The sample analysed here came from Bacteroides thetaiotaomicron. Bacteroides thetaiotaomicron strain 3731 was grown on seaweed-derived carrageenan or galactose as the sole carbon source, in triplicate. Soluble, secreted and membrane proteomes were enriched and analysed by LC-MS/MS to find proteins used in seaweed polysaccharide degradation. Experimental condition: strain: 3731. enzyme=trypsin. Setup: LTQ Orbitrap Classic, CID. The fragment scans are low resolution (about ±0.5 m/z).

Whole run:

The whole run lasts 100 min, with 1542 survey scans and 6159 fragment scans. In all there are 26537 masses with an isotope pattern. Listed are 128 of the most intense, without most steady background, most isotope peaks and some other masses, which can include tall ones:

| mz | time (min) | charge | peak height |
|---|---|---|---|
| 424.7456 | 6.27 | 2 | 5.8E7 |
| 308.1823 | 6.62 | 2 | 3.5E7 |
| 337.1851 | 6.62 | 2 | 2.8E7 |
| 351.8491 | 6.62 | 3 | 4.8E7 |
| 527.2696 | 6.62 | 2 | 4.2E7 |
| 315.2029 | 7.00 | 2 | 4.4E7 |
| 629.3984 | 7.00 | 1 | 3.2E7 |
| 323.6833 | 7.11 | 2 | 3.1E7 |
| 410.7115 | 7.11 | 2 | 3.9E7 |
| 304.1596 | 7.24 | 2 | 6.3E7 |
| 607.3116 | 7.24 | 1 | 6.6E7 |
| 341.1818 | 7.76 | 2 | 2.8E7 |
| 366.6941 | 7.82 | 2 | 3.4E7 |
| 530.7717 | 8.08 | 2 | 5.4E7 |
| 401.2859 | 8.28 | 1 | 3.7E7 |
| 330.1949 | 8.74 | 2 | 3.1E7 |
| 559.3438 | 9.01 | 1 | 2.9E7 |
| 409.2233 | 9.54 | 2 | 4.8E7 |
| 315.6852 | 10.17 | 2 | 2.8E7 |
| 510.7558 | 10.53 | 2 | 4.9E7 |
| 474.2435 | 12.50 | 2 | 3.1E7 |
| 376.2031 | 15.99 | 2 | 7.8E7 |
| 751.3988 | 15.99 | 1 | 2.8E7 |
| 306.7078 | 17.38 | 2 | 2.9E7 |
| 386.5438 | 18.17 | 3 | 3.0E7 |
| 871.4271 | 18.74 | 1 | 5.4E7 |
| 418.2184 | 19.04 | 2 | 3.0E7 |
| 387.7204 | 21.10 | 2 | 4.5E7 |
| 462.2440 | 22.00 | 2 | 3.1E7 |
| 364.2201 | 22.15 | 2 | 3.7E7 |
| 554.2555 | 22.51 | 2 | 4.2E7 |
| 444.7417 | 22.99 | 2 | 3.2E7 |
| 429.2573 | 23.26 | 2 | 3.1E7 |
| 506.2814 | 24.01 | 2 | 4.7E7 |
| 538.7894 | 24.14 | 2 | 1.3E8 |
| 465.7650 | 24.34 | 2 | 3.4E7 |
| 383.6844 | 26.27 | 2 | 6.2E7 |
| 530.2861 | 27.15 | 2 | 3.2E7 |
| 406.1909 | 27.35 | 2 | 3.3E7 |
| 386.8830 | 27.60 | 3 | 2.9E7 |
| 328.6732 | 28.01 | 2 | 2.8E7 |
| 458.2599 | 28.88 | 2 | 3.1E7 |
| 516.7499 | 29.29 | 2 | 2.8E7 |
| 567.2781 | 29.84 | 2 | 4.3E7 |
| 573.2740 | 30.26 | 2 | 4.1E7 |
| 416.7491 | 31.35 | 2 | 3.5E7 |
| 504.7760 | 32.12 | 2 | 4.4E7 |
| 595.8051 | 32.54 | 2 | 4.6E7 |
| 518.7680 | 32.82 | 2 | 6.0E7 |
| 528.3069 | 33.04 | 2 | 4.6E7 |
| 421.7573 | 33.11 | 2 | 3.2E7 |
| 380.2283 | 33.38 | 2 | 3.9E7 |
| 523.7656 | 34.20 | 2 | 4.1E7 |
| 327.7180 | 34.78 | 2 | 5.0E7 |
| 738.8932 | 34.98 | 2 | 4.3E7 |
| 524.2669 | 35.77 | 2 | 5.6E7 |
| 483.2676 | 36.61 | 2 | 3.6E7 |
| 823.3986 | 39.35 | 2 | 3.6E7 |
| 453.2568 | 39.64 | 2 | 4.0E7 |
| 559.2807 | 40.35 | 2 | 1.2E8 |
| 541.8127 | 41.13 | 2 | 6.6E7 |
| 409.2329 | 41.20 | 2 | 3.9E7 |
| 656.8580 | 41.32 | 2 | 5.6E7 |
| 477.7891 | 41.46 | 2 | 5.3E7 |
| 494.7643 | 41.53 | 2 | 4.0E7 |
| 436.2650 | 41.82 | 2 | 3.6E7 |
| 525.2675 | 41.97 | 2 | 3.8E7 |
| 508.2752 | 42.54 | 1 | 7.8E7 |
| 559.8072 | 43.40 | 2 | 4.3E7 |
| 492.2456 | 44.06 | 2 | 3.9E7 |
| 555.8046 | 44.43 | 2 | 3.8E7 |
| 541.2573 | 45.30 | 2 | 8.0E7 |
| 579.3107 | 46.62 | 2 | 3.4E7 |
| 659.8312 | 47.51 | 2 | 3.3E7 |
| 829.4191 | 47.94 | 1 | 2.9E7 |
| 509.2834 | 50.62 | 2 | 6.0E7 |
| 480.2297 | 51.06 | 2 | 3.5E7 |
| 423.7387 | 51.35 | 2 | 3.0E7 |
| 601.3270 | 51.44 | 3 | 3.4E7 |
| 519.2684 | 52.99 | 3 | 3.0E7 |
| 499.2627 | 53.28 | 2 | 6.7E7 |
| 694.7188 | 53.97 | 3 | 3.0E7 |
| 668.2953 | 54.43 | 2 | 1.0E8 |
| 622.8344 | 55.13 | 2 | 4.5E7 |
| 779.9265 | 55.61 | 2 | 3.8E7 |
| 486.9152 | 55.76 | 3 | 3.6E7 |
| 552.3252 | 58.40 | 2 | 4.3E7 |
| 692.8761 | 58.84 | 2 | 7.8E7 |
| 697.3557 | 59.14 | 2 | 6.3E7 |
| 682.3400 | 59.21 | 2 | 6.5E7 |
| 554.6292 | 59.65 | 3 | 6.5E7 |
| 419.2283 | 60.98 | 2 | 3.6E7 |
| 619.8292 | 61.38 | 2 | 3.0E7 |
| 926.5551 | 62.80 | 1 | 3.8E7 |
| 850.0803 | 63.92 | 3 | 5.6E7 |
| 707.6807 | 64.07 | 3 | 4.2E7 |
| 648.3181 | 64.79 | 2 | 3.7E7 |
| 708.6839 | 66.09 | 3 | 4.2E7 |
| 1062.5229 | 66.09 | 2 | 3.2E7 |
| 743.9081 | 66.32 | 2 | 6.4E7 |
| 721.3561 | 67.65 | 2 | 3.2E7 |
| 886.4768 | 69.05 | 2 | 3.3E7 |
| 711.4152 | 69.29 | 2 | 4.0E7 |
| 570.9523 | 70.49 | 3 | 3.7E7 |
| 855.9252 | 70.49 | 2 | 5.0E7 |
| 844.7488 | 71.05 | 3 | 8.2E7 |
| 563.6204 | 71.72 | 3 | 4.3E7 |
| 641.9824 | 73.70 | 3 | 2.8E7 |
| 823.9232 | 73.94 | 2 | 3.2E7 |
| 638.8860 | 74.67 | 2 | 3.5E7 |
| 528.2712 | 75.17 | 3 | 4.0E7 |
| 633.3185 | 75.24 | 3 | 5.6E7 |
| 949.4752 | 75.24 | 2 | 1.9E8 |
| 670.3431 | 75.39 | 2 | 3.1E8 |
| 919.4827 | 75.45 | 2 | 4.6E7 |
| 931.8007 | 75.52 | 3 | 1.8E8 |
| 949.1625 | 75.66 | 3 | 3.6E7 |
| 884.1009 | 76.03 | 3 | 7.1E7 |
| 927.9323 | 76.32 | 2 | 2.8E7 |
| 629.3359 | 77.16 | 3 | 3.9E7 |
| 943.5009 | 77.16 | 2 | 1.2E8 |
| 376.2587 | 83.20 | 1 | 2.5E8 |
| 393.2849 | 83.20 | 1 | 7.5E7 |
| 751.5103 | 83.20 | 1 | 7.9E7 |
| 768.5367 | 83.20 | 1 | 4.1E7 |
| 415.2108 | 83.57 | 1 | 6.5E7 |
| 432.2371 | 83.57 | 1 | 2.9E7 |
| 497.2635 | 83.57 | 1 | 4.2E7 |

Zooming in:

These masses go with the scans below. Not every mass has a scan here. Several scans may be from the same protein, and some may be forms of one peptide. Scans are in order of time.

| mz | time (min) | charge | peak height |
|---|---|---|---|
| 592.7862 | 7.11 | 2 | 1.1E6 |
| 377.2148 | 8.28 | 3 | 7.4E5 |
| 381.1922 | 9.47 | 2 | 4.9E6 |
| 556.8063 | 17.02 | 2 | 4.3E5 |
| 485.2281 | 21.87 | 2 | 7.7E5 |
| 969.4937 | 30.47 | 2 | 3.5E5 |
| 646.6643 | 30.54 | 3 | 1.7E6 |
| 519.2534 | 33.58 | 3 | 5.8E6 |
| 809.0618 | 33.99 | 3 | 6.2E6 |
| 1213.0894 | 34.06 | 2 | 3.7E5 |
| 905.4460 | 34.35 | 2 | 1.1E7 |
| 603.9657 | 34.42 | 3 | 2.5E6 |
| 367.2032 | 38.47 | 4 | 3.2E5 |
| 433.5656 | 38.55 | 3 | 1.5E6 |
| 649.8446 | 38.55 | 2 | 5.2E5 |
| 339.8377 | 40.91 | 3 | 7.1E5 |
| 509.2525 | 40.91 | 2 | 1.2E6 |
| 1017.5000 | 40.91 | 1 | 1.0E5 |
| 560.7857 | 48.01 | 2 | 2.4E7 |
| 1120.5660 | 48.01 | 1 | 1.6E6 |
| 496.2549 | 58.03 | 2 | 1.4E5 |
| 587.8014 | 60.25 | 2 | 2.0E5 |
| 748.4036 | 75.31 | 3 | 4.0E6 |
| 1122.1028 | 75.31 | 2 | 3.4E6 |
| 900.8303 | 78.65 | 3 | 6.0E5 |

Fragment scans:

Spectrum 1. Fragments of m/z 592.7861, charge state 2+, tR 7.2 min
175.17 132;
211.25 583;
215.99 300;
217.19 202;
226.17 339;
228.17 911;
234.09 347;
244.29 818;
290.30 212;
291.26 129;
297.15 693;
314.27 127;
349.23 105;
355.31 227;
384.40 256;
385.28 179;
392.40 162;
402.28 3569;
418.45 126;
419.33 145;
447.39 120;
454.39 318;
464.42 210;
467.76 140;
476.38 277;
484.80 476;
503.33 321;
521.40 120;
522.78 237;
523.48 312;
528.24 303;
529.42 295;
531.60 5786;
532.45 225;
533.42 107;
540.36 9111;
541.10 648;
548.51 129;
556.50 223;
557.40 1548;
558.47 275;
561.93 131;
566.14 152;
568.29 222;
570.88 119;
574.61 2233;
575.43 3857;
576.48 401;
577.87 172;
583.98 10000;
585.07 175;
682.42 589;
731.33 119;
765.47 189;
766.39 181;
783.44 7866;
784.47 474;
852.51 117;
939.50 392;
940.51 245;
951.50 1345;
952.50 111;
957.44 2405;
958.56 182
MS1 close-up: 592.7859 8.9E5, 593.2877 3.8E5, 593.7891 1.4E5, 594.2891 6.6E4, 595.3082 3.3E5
Peak annotations: {"y2 +QS": 234.09, "y4 +PA": 402.28, "y5 +T": 503.33, "y9": 957.44, "y10^2 +R": 557.40, "b2 +AR": 228.17, "b4 +PE": 454.39, "b5 +N": 568.29, "b6 +N": 682.42, "b7 +T": 783.44, "b9 +PA": 951.50, "y9-18": 939.50, "b2-17": 211.25, "b10^2 or a5": 540.36, "precursor-18^2": 583.98, "b7 iso1": 784.47, "b9 iso1": 952.50, "y9 iso1": 958.56}
Best hit: ARPENNTPAQS
How sure: 0.99
Other contenders: none found

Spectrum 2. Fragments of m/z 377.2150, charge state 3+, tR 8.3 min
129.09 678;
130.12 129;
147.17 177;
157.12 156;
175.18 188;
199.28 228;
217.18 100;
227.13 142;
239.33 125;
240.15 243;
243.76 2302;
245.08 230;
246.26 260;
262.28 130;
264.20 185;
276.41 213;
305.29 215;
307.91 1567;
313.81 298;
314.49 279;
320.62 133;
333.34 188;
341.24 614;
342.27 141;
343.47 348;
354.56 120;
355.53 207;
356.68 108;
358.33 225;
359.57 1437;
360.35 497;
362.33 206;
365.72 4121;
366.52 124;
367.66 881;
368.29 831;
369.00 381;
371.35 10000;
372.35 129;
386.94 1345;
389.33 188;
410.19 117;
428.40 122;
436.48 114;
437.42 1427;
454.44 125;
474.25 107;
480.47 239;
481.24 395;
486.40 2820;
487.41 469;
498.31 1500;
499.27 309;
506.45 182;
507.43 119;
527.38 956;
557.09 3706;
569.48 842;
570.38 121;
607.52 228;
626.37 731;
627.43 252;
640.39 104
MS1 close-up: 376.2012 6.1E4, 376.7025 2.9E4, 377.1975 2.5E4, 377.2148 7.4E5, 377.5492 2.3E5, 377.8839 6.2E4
Peak annotations: {"y4": 486.40, "y4^2": 243.76, "y5^2 +K": 307.91, "y6^2 +A": 343.47, "y7^2 +S": 386.94, "y8^2 +T": 437.42, "b3 +QQT": 358.33, "b2-17": 240.15, "b3-17": 341.24, "b5-18": 498.31, "b6-18": 626.37, "y4 iso1": 487.41, "b5-18 iso1": 499.27, "b6-18 iso1": 627.43}
Best hit: QQTSAKPLTR
How sure: 0.99
Other contenders: none found

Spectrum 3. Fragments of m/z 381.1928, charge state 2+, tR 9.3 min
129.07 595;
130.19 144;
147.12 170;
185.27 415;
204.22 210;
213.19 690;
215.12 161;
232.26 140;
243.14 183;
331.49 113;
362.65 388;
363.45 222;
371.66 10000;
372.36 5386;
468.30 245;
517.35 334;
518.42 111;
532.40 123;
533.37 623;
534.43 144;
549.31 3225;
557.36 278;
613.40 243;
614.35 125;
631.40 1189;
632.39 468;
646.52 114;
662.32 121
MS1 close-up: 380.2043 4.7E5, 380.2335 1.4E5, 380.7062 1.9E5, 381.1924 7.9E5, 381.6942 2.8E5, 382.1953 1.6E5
Peak annotations: {"y5": 549.31, "b2 +VL": 213.19, "a2": 185.27, "precursor-18^2": 372.36}
Best hit: VLSDDGR
How sure: 0.45
Other contenders: none found

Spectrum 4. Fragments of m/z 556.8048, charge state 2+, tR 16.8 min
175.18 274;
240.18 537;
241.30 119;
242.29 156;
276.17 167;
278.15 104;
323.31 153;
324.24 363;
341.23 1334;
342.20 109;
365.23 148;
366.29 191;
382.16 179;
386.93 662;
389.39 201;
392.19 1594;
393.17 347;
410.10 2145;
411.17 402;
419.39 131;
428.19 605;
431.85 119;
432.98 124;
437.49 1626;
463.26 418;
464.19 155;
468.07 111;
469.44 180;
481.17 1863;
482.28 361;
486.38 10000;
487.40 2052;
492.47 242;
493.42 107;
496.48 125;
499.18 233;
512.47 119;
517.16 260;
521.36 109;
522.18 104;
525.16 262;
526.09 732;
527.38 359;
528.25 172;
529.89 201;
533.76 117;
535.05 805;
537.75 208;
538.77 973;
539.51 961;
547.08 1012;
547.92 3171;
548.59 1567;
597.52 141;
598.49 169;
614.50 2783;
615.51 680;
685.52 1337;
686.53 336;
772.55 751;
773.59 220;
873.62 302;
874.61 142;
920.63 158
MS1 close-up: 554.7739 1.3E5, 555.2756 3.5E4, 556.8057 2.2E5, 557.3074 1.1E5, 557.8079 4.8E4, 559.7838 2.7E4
Compared with scan 2, the neutral mass is about 17.03 Da lighter. Shared peaks include scan 2's y4, y7^2 and y8^2. Moved by the same mass: scan 2's b3 to 341.23.
Peak annotations: {"y1 +R": 175.18, "y3 +LT": 389.39, "y4 +P": 486.38, "y5 +K": 614.50, "y6 +A": 685.52, "y7 +S": 772.55, "y7^2": 386.93, "y8 +T": 873.62, "y8^2": 437.49, "b2 +(pyro)-QQ": 240.18, "b3 +T": 341.23, "b4 +S": 428.19, "b5 +A": 499.18, "b3-17": 324.24, "b5-18": 481.17, "precursor-18^2": 547.92, "y4 iso1": 487.40, "y5 iso1": 615.51, "y6 iso1": 686.53, "y7 iso1": 773.59, "y8 iso1": 874.61}
Best hit: (pyro)-QQTSAKPLTR
How sure: 0.99
Other contenders: none found

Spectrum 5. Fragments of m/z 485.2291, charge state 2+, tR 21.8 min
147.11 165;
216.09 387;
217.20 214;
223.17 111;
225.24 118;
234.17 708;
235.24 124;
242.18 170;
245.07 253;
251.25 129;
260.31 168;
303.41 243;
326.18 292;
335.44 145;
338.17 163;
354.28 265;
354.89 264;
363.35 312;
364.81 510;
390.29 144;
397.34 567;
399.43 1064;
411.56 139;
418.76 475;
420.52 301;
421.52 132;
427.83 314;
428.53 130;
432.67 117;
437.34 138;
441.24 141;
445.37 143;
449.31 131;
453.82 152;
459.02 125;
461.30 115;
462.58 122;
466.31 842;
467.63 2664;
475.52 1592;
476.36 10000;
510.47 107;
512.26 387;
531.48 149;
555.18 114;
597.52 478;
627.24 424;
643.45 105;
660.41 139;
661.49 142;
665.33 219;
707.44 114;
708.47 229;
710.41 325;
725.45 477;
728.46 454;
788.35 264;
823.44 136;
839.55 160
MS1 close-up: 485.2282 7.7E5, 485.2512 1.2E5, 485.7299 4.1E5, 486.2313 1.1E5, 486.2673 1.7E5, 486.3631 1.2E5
Peak annotations: {"y3 +SYK": 397.34, "y4 +D": 512.26, "y5 +D": 627.24, "y6 +T": 728.46, "y6^2": 364.81, "y6-18": 710.41, "b3-17": 326.18, "precursor-18^2": 476.36}
Best hit: QLTDDSYK
How sure: 0.99
Other contenders: none found

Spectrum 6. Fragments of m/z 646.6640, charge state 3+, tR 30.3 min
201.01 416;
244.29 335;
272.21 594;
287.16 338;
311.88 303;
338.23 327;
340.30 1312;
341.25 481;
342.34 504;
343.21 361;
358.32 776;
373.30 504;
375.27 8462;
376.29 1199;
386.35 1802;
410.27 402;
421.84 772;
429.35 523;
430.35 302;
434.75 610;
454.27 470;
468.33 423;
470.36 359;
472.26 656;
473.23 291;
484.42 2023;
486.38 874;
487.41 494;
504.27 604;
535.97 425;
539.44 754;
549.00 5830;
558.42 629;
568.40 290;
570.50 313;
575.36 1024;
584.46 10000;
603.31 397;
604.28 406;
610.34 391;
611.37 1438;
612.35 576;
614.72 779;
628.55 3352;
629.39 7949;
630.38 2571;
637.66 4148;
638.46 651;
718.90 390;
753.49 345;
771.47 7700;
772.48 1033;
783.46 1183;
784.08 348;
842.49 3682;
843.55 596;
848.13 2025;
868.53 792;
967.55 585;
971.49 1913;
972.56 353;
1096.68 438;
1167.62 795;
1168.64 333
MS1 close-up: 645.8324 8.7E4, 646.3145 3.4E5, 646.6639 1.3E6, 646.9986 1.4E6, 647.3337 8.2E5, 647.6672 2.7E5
Peak annotations: {"y3 +EPK": 373.30, "y5 +TE": 603.31, "y7 +PA": 771.47, "y7^2": 386.35, "y8 +A": 842.49, "y8^2": 421.84, "y9 +E": 971.49, "y9^2": 486.38, "y10^2 +V": 535.97, "b3 +KSA": 287.16, "b6 +EAA": 558.42, "b7 +A": 629.39, "b10 +PAA": 868.53, "b10^2": 434.75, "b11 +V": 967.55, "b11^2": 484.42, "b12 +E": 1096.68, "b12^2": 549.00, "b13 +A": 1167.62, "b13^2": 584.46, "b16^2 +PAT": 718.90, "b17^2 +E": 783.46, "b18^2 +E": 848.13, "b5-17": 470.36, "b7-18": 611.37, "b13-18^2": 575.36, "b7 iso1": 630.38, "y7 iso1": 772.48, "y8 iso1": 843.55, "y9 iso1": 972.56, "b13 iso1": 1168.64}
Best hit: KSAEAAAPAAVEAPATEEPK
How sure: 0.99
Other contenders: none found

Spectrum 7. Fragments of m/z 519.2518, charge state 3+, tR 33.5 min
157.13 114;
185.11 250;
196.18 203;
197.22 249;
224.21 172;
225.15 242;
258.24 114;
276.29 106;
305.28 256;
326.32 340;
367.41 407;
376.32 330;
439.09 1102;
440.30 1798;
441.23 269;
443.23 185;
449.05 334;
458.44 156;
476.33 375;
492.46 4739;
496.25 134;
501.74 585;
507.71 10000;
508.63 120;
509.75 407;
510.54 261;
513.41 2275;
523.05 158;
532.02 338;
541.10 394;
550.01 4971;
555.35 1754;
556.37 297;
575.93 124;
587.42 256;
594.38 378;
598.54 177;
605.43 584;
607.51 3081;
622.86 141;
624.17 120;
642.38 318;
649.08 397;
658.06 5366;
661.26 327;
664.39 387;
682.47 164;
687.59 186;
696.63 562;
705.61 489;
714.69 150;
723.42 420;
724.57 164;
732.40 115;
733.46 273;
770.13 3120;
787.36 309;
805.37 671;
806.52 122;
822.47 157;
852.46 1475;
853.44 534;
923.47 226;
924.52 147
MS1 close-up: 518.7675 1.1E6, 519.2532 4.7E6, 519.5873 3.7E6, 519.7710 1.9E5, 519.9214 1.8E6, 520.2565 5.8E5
Peak annotations: {"y5": 605.43, "y6 +K": 733.46, "y6^2": 367.41, "y8^2 +SY": 492.46, "y9^2 +D": 550.01, "y10^2 +D": 607.51, "y11^2 +T": 658.06, "y11^3": 439.09, "b2-17": 225.15, "b5-18": 555.35, "b7-18": 805.37, "b4-18 or y7-17^2": 440.30, "precursor-18^3": 513.41, "b5-18 iso1": 556.37, "b7-18 iso1": 806.52}
Best hit: QLTDDSYKESIEK
How sure: 0.99
Other contenders: none found

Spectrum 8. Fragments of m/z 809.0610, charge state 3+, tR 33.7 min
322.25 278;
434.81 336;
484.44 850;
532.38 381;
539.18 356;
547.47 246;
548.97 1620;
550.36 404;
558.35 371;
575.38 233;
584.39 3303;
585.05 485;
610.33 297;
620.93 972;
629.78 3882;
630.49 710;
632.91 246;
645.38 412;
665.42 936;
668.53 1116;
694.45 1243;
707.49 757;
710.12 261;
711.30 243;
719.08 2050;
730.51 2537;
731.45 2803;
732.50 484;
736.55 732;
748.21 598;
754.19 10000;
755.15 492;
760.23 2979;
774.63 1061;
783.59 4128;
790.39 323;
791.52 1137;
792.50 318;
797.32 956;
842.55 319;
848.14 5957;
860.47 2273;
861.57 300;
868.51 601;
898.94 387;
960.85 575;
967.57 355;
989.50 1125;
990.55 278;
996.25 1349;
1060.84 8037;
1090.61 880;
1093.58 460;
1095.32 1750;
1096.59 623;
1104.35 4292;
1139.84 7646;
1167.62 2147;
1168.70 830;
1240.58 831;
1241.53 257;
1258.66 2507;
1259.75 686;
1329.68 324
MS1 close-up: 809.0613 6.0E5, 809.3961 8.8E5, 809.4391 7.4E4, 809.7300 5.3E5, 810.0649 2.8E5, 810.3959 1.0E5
Relative to scan 6, this peptide measures about 487.19 Da heavier. The peaks in common include that scan's b11^2, b12, b12^2, b13, b13^2, b16^2, b17^2 and b18^2. Moved by the same mass, divided by the ion's charge: that scan's y3 to 860.47 (y8 here), y5 to 1090.61 (y10 here), y7 to 1258.66 (y12 here), y7^2 to 629.78 (y12^2 here), y8 to 1329.68 (y13 here).
Peak annotations: {"y7": 731.45, "y8 +E": 860.47, "y9 +E": 989.50, "y10 +T": 1090.61, "y12 +PA": 1258.66, "y12^2": 629.78, "y13 +A": 1329.68, "y13^2": 665.42, "y18^2": 898.94, "b6": 558.35, "b10": 868.51, "b10^2": 434.81, "b11 +V": 967.57, "b11^2": 484.44, "b12 +E": 1096.59, "b12^2": 548.97, "b13 +A": 1167.62, "b13^2": 584.39, "b14^2 +P": 632.91, "b15^2 +A": 668.53, "b16^2 +T": 719.08, "b17^2 +E": 783.59, "b18^2 +E": 848.14, "b21^2 +PKA": 996.25, "b22^2 +E": 1060.84, "b23^2 +S": 1104.35, "b24^2 +A": 1139.84, "b24^3": 760.23, "y12-18^2": 620.93, "b13-18^2": 575.38, "b17-18^2": 774.63, "b23-18^2": 1095.32, "y7 iso1": 732.50, "y8 iso1": 861.57, "y9 iso1": 990.55, "b13 iso1": 1168.70, "y12 iso1": 1259.75}
Best hit: KSAEAAAPAAVEAPATEEPKAESAE
How sure: 0.99
Other contenders: none found

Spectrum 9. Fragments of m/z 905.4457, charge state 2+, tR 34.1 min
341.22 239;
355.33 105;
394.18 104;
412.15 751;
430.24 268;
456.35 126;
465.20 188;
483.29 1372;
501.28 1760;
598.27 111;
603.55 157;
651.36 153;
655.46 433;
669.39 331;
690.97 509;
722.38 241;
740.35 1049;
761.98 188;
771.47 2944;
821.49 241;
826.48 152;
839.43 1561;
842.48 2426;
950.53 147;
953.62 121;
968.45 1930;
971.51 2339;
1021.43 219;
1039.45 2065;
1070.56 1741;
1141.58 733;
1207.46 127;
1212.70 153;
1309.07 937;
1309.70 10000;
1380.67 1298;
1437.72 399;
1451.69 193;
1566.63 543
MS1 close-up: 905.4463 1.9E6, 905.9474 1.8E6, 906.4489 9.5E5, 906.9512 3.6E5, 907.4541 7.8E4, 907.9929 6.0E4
Against scan 6, this peptide measures about 128.09 Da lighter. Recurring here: scan 6's y7, y8 and y9. Shifted by that mass: scan 6's b6 to 430.24 (b5 here), b7 to 501.28 (b6 here), b10 to 740.35 (b9 here), b11 to 839.43 (b10 here), b12 to 968.45 (b11 here).
Peak annotations: {"y7": 771.47, "y8 +A": 842.48, "y9 +E": 971.51, "y10 +V": 1070.56, "y11 +A": 1141.58, "y13 +PA": 1309.70, "y13^2": 655.46, "y14 +A": 1380.67, "y14^2": 690.97, "b5": 430.24, "b6 +A": 501.28, "b7 +P": 598.27, "b8 +A": 669.39, "b9 +A": 740.35, "b10 +V": 839.43, "b11 +E": 968.45, "b12 +A": 1039.45, "b16": 1437.72, "b17 +E": 1566.63, "b4-18": 341.22, "b5-18": 412.15, "b6-18": 483.29, "b8-18": 651.36, "b9-18": 722.38, "b10-18": 821.49, "b11-18": 950.53, "b12-18": 1021.43}
Best hit: SAEAAAPAAVEAPATEEPK
How sure: 0.99
Other contenders: none found

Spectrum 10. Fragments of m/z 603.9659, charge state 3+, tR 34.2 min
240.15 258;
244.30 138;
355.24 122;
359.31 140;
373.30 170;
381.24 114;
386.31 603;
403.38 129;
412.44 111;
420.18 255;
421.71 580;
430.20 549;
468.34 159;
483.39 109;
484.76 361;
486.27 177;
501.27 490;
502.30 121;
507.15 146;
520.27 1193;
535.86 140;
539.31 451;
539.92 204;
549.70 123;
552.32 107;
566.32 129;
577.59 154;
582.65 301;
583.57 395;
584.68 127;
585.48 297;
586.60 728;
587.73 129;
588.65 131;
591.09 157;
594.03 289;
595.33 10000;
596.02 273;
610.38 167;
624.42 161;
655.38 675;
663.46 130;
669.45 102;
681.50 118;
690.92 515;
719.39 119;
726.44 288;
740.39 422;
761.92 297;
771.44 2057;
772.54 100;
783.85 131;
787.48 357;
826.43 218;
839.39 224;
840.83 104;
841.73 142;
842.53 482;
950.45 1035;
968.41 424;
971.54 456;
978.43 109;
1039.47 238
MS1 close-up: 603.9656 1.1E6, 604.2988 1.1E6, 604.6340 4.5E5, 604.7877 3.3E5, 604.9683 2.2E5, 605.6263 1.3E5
Same neutral mass as scan 9, at another charge and at about the same time. Recurring here: that scan's b9, b10, b11, b12, y7, y8, y9 and y14^2.
Peak annotations: {"y7": 771.44, "y7^2": 386.31, "y8 +A": 842.53, "y8^2": 421.71, "y9 +E": 971.54, "y14^2": 690.92, "y15^2 +A": 726.44, "y16^2 +A": 761.92, "y17^2 +E": 826.43, "b5": 430.20, "b6 +A": 501.27, "b9 +PAA": 740.39, "b10 +V": 839.39, "b10^2": 420.18, "b11 +E": 968.41, "b11^2": 484.76, "b12 +A": 1039.47, "b12^2": 520.27, "b11-18": 950.45, "b14-18^2": 595.33, "y7 iso1": 772.54}
Best hit: SAEAAAPAAVEAPATEEPK
How sure: 0.99
Other contenders: none found

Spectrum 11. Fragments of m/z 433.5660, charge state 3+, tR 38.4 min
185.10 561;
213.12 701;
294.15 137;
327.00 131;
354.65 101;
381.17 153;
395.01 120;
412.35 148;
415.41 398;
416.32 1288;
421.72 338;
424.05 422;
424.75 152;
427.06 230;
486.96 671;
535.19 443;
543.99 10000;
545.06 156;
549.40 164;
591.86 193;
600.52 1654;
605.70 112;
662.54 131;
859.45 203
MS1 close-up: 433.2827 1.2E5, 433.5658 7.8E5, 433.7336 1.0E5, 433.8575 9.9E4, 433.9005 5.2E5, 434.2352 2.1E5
Peak annotations: {"y7": 859.45, "y8^2 +I": 486.96, "y9^2 +N": 543.99, "y10^2 +L": 600.52, "b2 +VL": 213.12, "a2": 185.10}
Best hit: VLNIANENHFK
How sure: 0.99
Other contenders: none found

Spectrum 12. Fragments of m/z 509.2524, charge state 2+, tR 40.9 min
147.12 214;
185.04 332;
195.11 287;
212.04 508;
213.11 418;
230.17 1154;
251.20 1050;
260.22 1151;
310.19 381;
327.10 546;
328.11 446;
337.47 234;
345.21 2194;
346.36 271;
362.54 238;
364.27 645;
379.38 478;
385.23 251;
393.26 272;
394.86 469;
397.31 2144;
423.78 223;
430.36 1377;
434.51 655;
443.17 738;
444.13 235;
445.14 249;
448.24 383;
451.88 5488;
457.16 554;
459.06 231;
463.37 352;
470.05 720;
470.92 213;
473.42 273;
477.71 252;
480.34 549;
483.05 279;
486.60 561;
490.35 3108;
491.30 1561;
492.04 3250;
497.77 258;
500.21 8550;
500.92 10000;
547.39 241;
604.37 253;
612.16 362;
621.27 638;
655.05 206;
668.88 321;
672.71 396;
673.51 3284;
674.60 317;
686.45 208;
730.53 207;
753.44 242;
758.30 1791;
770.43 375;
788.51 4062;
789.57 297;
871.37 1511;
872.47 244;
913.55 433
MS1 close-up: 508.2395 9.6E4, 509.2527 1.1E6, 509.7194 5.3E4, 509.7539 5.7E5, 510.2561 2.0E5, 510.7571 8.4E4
Peak annotations: {"y1 +K": 147.12, "y2 +L": 260.22, "y3 +H": 397.31, "y5 +YL": 673.51, "y6 +D": 788.51, "y7^2 +N": 451.88, "b2 +DN": 230.17, "b3 +D": 345.21, "b5 +YL": 621.27, "b6 +H": 758.30, "b7 +L": 871.37, "y3-18": 379.38, "y6-18": 770.43, "b2-18": 212.04, "b3-18": 327.10, "b5-17": 604.37, "precursor-18^2": 500.21, "y5 iso1": 674.60, "y6 iso1": 789.57, "b7 iso1": 872.47}
Best hit: DNDYLHLK
How sure: 0.99
Other contenders: none found

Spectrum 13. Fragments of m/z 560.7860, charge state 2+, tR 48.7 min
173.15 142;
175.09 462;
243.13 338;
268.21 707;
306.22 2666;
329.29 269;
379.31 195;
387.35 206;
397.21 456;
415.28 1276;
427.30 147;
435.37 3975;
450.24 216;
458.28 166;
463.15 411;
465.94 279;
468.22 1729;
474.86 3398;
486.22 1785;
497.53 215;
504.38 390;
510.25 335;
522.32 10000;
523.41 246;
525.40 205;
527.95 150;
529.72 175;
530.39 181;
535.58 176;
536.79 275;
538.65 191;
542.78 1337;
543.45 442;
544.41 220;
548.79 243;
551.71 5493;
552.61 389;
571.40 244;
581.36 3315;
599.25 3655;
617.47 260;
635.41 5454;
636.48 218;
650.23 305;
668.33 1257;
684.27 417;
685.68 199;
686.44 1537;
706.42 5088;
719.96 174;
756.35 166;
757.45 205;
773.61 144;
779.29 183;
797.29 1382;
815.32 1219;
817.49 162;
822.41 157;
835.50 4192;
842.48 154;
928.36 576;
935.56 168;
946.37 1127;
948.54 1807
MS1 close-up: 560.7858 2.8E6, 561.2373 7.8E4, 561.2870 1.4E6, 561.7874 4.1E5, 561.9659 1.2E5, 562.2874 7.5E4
Peak annotations: {"y1 +R": 175.09, "y2 +M": 306.22, "y3 +E": 435.37, "y4 +S": 522.32, "y5 +L": 635.41, "y6 +A": 706.42, "y7 +E": 835.50, "y8 +I": 948.54, "y8^2": 474.86, "y9^2 +T": 525.40, "b4": 415.28, "b5 +A": 486.22, "b7 +LS": 686.44, "b8 +E": 815.32, "b9 +M": 946.37, "y5-18": 617.47, "b3-18": 268.21, "b4-18": 397.21, "b5-18": 468.22, "b6-18": 581.36, "b7-18": 668.33, "a4": 387.35, "a6": 571.40, "precursor-18^2": 551.71, "y4 iso1": 523.41, "y5 iso1": 636.48}
Best hit: ATIEALSEMR
How sure: 0.99
Other contenders: none found

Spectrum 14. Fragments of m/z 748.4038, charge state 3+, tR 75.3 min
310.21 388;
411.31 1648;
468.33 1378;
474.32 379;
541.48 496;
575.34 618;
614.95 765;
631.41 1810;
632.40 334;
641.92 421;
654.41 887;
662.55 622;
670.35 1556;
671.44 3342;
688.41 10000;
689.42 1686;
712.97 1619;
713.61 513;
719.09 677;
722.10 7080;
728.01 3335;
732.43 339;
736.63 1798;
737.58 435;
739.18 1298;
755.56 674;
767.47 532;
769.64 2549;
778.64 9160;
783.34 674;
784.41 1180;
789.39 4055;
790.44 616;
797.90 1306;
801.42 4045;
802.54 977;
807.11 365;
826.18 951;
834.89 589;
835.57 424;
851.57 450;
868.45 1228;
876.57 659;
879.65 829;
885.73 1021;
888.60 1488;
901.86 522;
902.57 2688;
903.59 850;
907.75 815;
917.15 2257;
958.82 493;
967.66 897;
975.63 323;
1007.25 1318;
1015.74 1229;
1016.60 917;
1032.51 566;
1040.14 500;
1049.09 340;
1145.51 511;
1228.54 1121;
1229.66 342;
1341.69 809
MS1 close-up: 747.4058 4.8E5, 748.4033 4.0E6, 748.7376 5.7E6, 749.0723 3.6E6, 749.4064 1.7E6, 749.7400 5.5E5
Peak annotations: {"y3 +TYK": 411.31, "y4 +G": 468.33, "y5 +Y": 631.41, "y6 +G": 688.41, "y7 +T": 789.39, "y8 +I": 902.57, "y9 +I": 1015.74, "y14^2": 722.10, "y16^2 +II": 834.89, "y17^2 +T": 885.73, "b4": 474.32, "b5 +T": 575.34, "b7 +II": 801.42, "b12^2": 614.95, "b13 +I": 1341.69, "b13^2": 671.44, "b14^2 +I": 728.01, "b16^2 +TG": 807.11, "b17^2 +Y": 888.60, "b18^2 +G": 917.15, "b19^2 +T": 967.66, "b20^2 +Y": 1049.09, "y6-18": 670.35, "y14-18^2": 712.97, "y16-18^2": 826.18, "y17-18^2": 876.57, "y19-18^2": 1007.25, "b13-18^2": 662.55, "b14-18^2": 719.09, "b17-18^2": 879.65, "b20-18^2": 1040.14, "b15-18^2 or y15-18^2": 769.64, "y15^2 or b15^2": 778.64, "y5 iso1": 632.40, "y6 iso1": 689.42, "y7 iso1": 790.44, "b7 iso1": 802.54, "y8 iso1": 903.59, "y9 iso1": 1016.60}
Best hit: IVNFTIIPGSDAIITGYGTYK
How sure: 0.98
Other contenders: none found

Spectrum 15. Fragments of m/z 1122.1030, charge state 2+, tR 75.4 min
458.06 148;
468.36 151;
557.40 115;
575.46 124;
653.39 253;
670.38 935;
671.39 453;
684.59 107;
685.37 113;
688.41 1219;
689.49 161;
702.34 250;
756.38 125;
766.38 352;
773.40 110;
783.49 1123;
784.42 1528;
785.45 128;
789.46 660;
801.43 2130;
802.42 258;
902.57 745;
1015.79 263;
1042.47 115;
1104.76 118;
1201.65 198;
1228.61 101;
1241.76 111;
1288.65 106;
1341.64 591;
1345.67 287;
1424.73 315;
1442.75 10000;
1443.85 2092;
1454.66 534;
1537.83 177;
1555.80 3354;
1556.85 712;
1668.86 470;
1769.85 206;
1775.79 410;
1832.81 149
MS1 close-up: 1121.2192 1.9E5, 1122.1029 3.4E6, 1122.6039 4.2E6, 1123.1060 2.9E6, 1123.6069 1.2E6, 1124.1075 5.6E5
Same neutral mass as scan 14, in a different charge state and at about the same time. Recurring here: scan 14's b7, b13, y7 and y8.
Peak annotations: {"y7": 789.46, "y8 +I": 902.57, "y13": 1345.67, "y14 +P": 1442.75, "y15 +I": 1555.80, "y16 +I": 1668.86, "y17 +T": 1769.85, "b7": 801.43, "b12": 1228.61, "b13 +I": 1341.64, "b14 +I": 1454.66, "b17 +TGY": 1775.79, "y14-18": 1424.73, "b7-18": 783.49, "b7-17": 784.42, "b6-18 or y6-18": 670.38, "b6 or y6": 688.41, "b7-17 iso1": 785.45, "b7 iso1": 802.42, "y14 iso1": 1443.85, "y15 iso1": 1556.85}
Best hit: IVNFTIIPGSDAIITGYGTYK
How sure: 0.99
Other contenders: none found

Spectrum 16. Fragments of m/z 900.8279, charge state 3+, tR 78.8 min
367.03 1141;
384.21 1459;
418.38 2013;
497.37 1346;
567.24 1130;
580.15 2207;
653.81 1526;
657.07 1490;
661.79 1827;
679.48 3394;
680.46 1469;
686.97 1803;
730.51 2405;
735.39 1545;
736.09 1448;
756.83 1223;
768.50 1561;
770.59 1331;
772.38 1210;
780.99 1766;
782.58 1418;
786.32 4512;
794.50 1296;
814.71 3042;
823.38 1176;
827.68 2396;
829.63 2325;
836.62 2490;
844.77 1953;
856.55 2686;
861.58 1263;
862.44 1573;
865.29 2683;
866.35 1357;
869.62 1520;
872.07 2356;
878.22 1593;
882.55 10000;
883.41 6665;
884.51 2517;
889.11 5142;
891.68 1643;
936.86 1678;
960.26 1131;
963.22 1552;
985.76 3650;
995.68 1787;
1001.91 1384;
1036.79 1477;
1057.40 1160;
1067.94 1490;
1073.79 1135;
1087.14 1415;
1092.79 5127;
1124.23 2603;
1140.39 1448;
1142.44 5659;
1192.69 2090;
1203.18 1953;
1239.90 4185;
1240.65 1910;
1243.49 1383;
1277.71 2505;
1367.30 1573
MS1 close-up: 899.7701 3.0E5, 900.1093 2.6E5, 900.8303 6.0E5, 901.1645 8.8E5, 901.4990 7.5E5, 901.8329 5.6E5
Peak annotations: {"y4": 418.38, "y7 +NVV": 730.51, "y8 +V": 829.63, "y16^2": 786.32, "y18^2 +GN": 872.07, "b6": 580.15, "b9 +API": 861.58, "b17^2": 814.71, "b20^2 +TAA": 936.86, "b21^2 +V": 985.76, "b23^2 +NV": 1092.79, "b24^2 +V": 1142.44, "b25^2 +T": 1192.69, "b18-18^2": 856.55}
Best hit: EAPQGPAPIPGNIMAAITAAVNVVTLGK
How sure: 0.90
Other contenders: none found

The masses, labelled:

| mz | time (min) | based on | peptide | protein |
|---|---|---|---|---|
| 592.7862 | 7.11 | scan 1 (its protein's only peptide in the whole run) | ARPENNTPAQS | DUF4199 domain-containing protein (A0A139L0I7) (rests on one peptide) |
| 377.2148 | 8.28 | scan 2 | QQTSAKPLTR | Biopolymer transporter ExbD (A0A0P0FKA5) |
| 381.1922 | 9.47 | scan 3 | VLSDDGR (only a guess) | DUF4488 domain-containing protein (A0AAW4Z4P7), if the peptide is right |
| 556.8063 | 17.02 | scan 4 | (pyro)-QQTSAKPLTR | Biopolymer transporter ExbD (A0A0P0FKA5) |
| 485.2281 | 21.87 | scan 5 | QLTDDSYK | DUF4488 domain-containing protein (A0AAW4Z4P7) |
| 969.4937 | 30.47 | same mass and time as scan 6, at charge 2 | KSAEAAAPAAVEAPATEEPK | rplQ |
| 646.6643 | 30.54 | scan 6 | KSAEAAAPAAVEAPATEEPK | rplQ |
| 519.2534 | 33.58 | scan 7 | QLTDDSYKESIEK | DUF4488 domain-containing protein (A0AAW4Z4P7) |
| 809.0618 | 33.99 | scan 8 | KSAEAAAPAAVEAPATEEPKAESAE | rplQ |
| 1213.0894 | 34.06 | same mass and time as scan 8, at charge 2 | KSAEAAAPAAVEAPATEEPKAESAE | rplQ |
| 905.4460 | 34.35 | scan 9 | SAEAAAPAAVEAPATEEPK | rplQ |
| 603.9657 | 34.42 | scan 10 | SAEAAAPAAVEAPATEEPK | rplQ |
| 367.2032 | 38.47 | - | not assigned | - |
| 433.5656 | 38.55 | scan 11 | VLNIANENHFK | Biopolymer transporter ExbD (A0A0P0FKA5) |
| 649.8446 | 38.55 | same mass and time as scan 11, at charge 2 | VLNIANENHFK | Biopolymer transporter ExbD (A0A0P0FKA5) |
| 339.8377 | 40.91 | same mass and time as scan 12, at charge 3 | DNDYLHLK | DUF4488 domain-containing protein (A0AAW4Z4P7) |
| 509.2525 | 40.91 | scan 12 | DNDYLHLK | DUF4488 domain-containing protein (A0AAW4Z4P7) |
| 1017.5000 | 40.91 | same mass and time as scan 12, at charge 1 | DNDYLHLK | DUF4488 domain-containing protein (A0AAW4Z4P7) |
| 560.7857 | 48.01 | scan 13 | ATIEALSEMR | rpsE |
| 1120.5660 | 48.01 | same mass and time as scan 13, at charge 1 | ATIEALSEMR | rpsE |
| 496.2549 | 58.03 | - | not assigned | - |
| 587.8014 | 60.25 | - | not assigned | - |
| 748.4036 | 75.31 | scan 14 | IVNFTIIPGSDAIITGYGTYK | DUF4488 domain-containing protein (A0AAW4Z4P7) |
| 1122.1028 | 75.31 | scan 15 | IVNFTIIPGSDAIITGYGTYK | DUF4488 domain-containing protein (A0AAW4Z4P7) |
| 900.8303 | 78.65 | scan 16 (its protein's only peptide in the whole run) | EAPQGPAPIPGNIMAAITAAVNVVTLGK | OadG family protein (A0A174UGB3) (rests on one peptide) |

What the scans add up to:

- Scans 2, 4 and 11: 2 peptides of Biopolymer transporter ExbD (DW011_22205, A0A0P0FKA5). These scans cover residues 50-59 and 117-127 of its 138 residues.
- Scans 5, 7, 12, 14 and 15: 4 peptides of DUF4488 domain-containing protein (K0H07_06110, A0AAW4Z4P7). These scans cover residues 68-101 and 121-128 of its 163 residues. Scan 3 may belong here too.
- Scans 6, 8, 9 and 10: 3 peptides of Large ribosomal subunit protein bL17 (rplQ, Q8A4A3). These scans cover residues 139-163 of its 163 residues.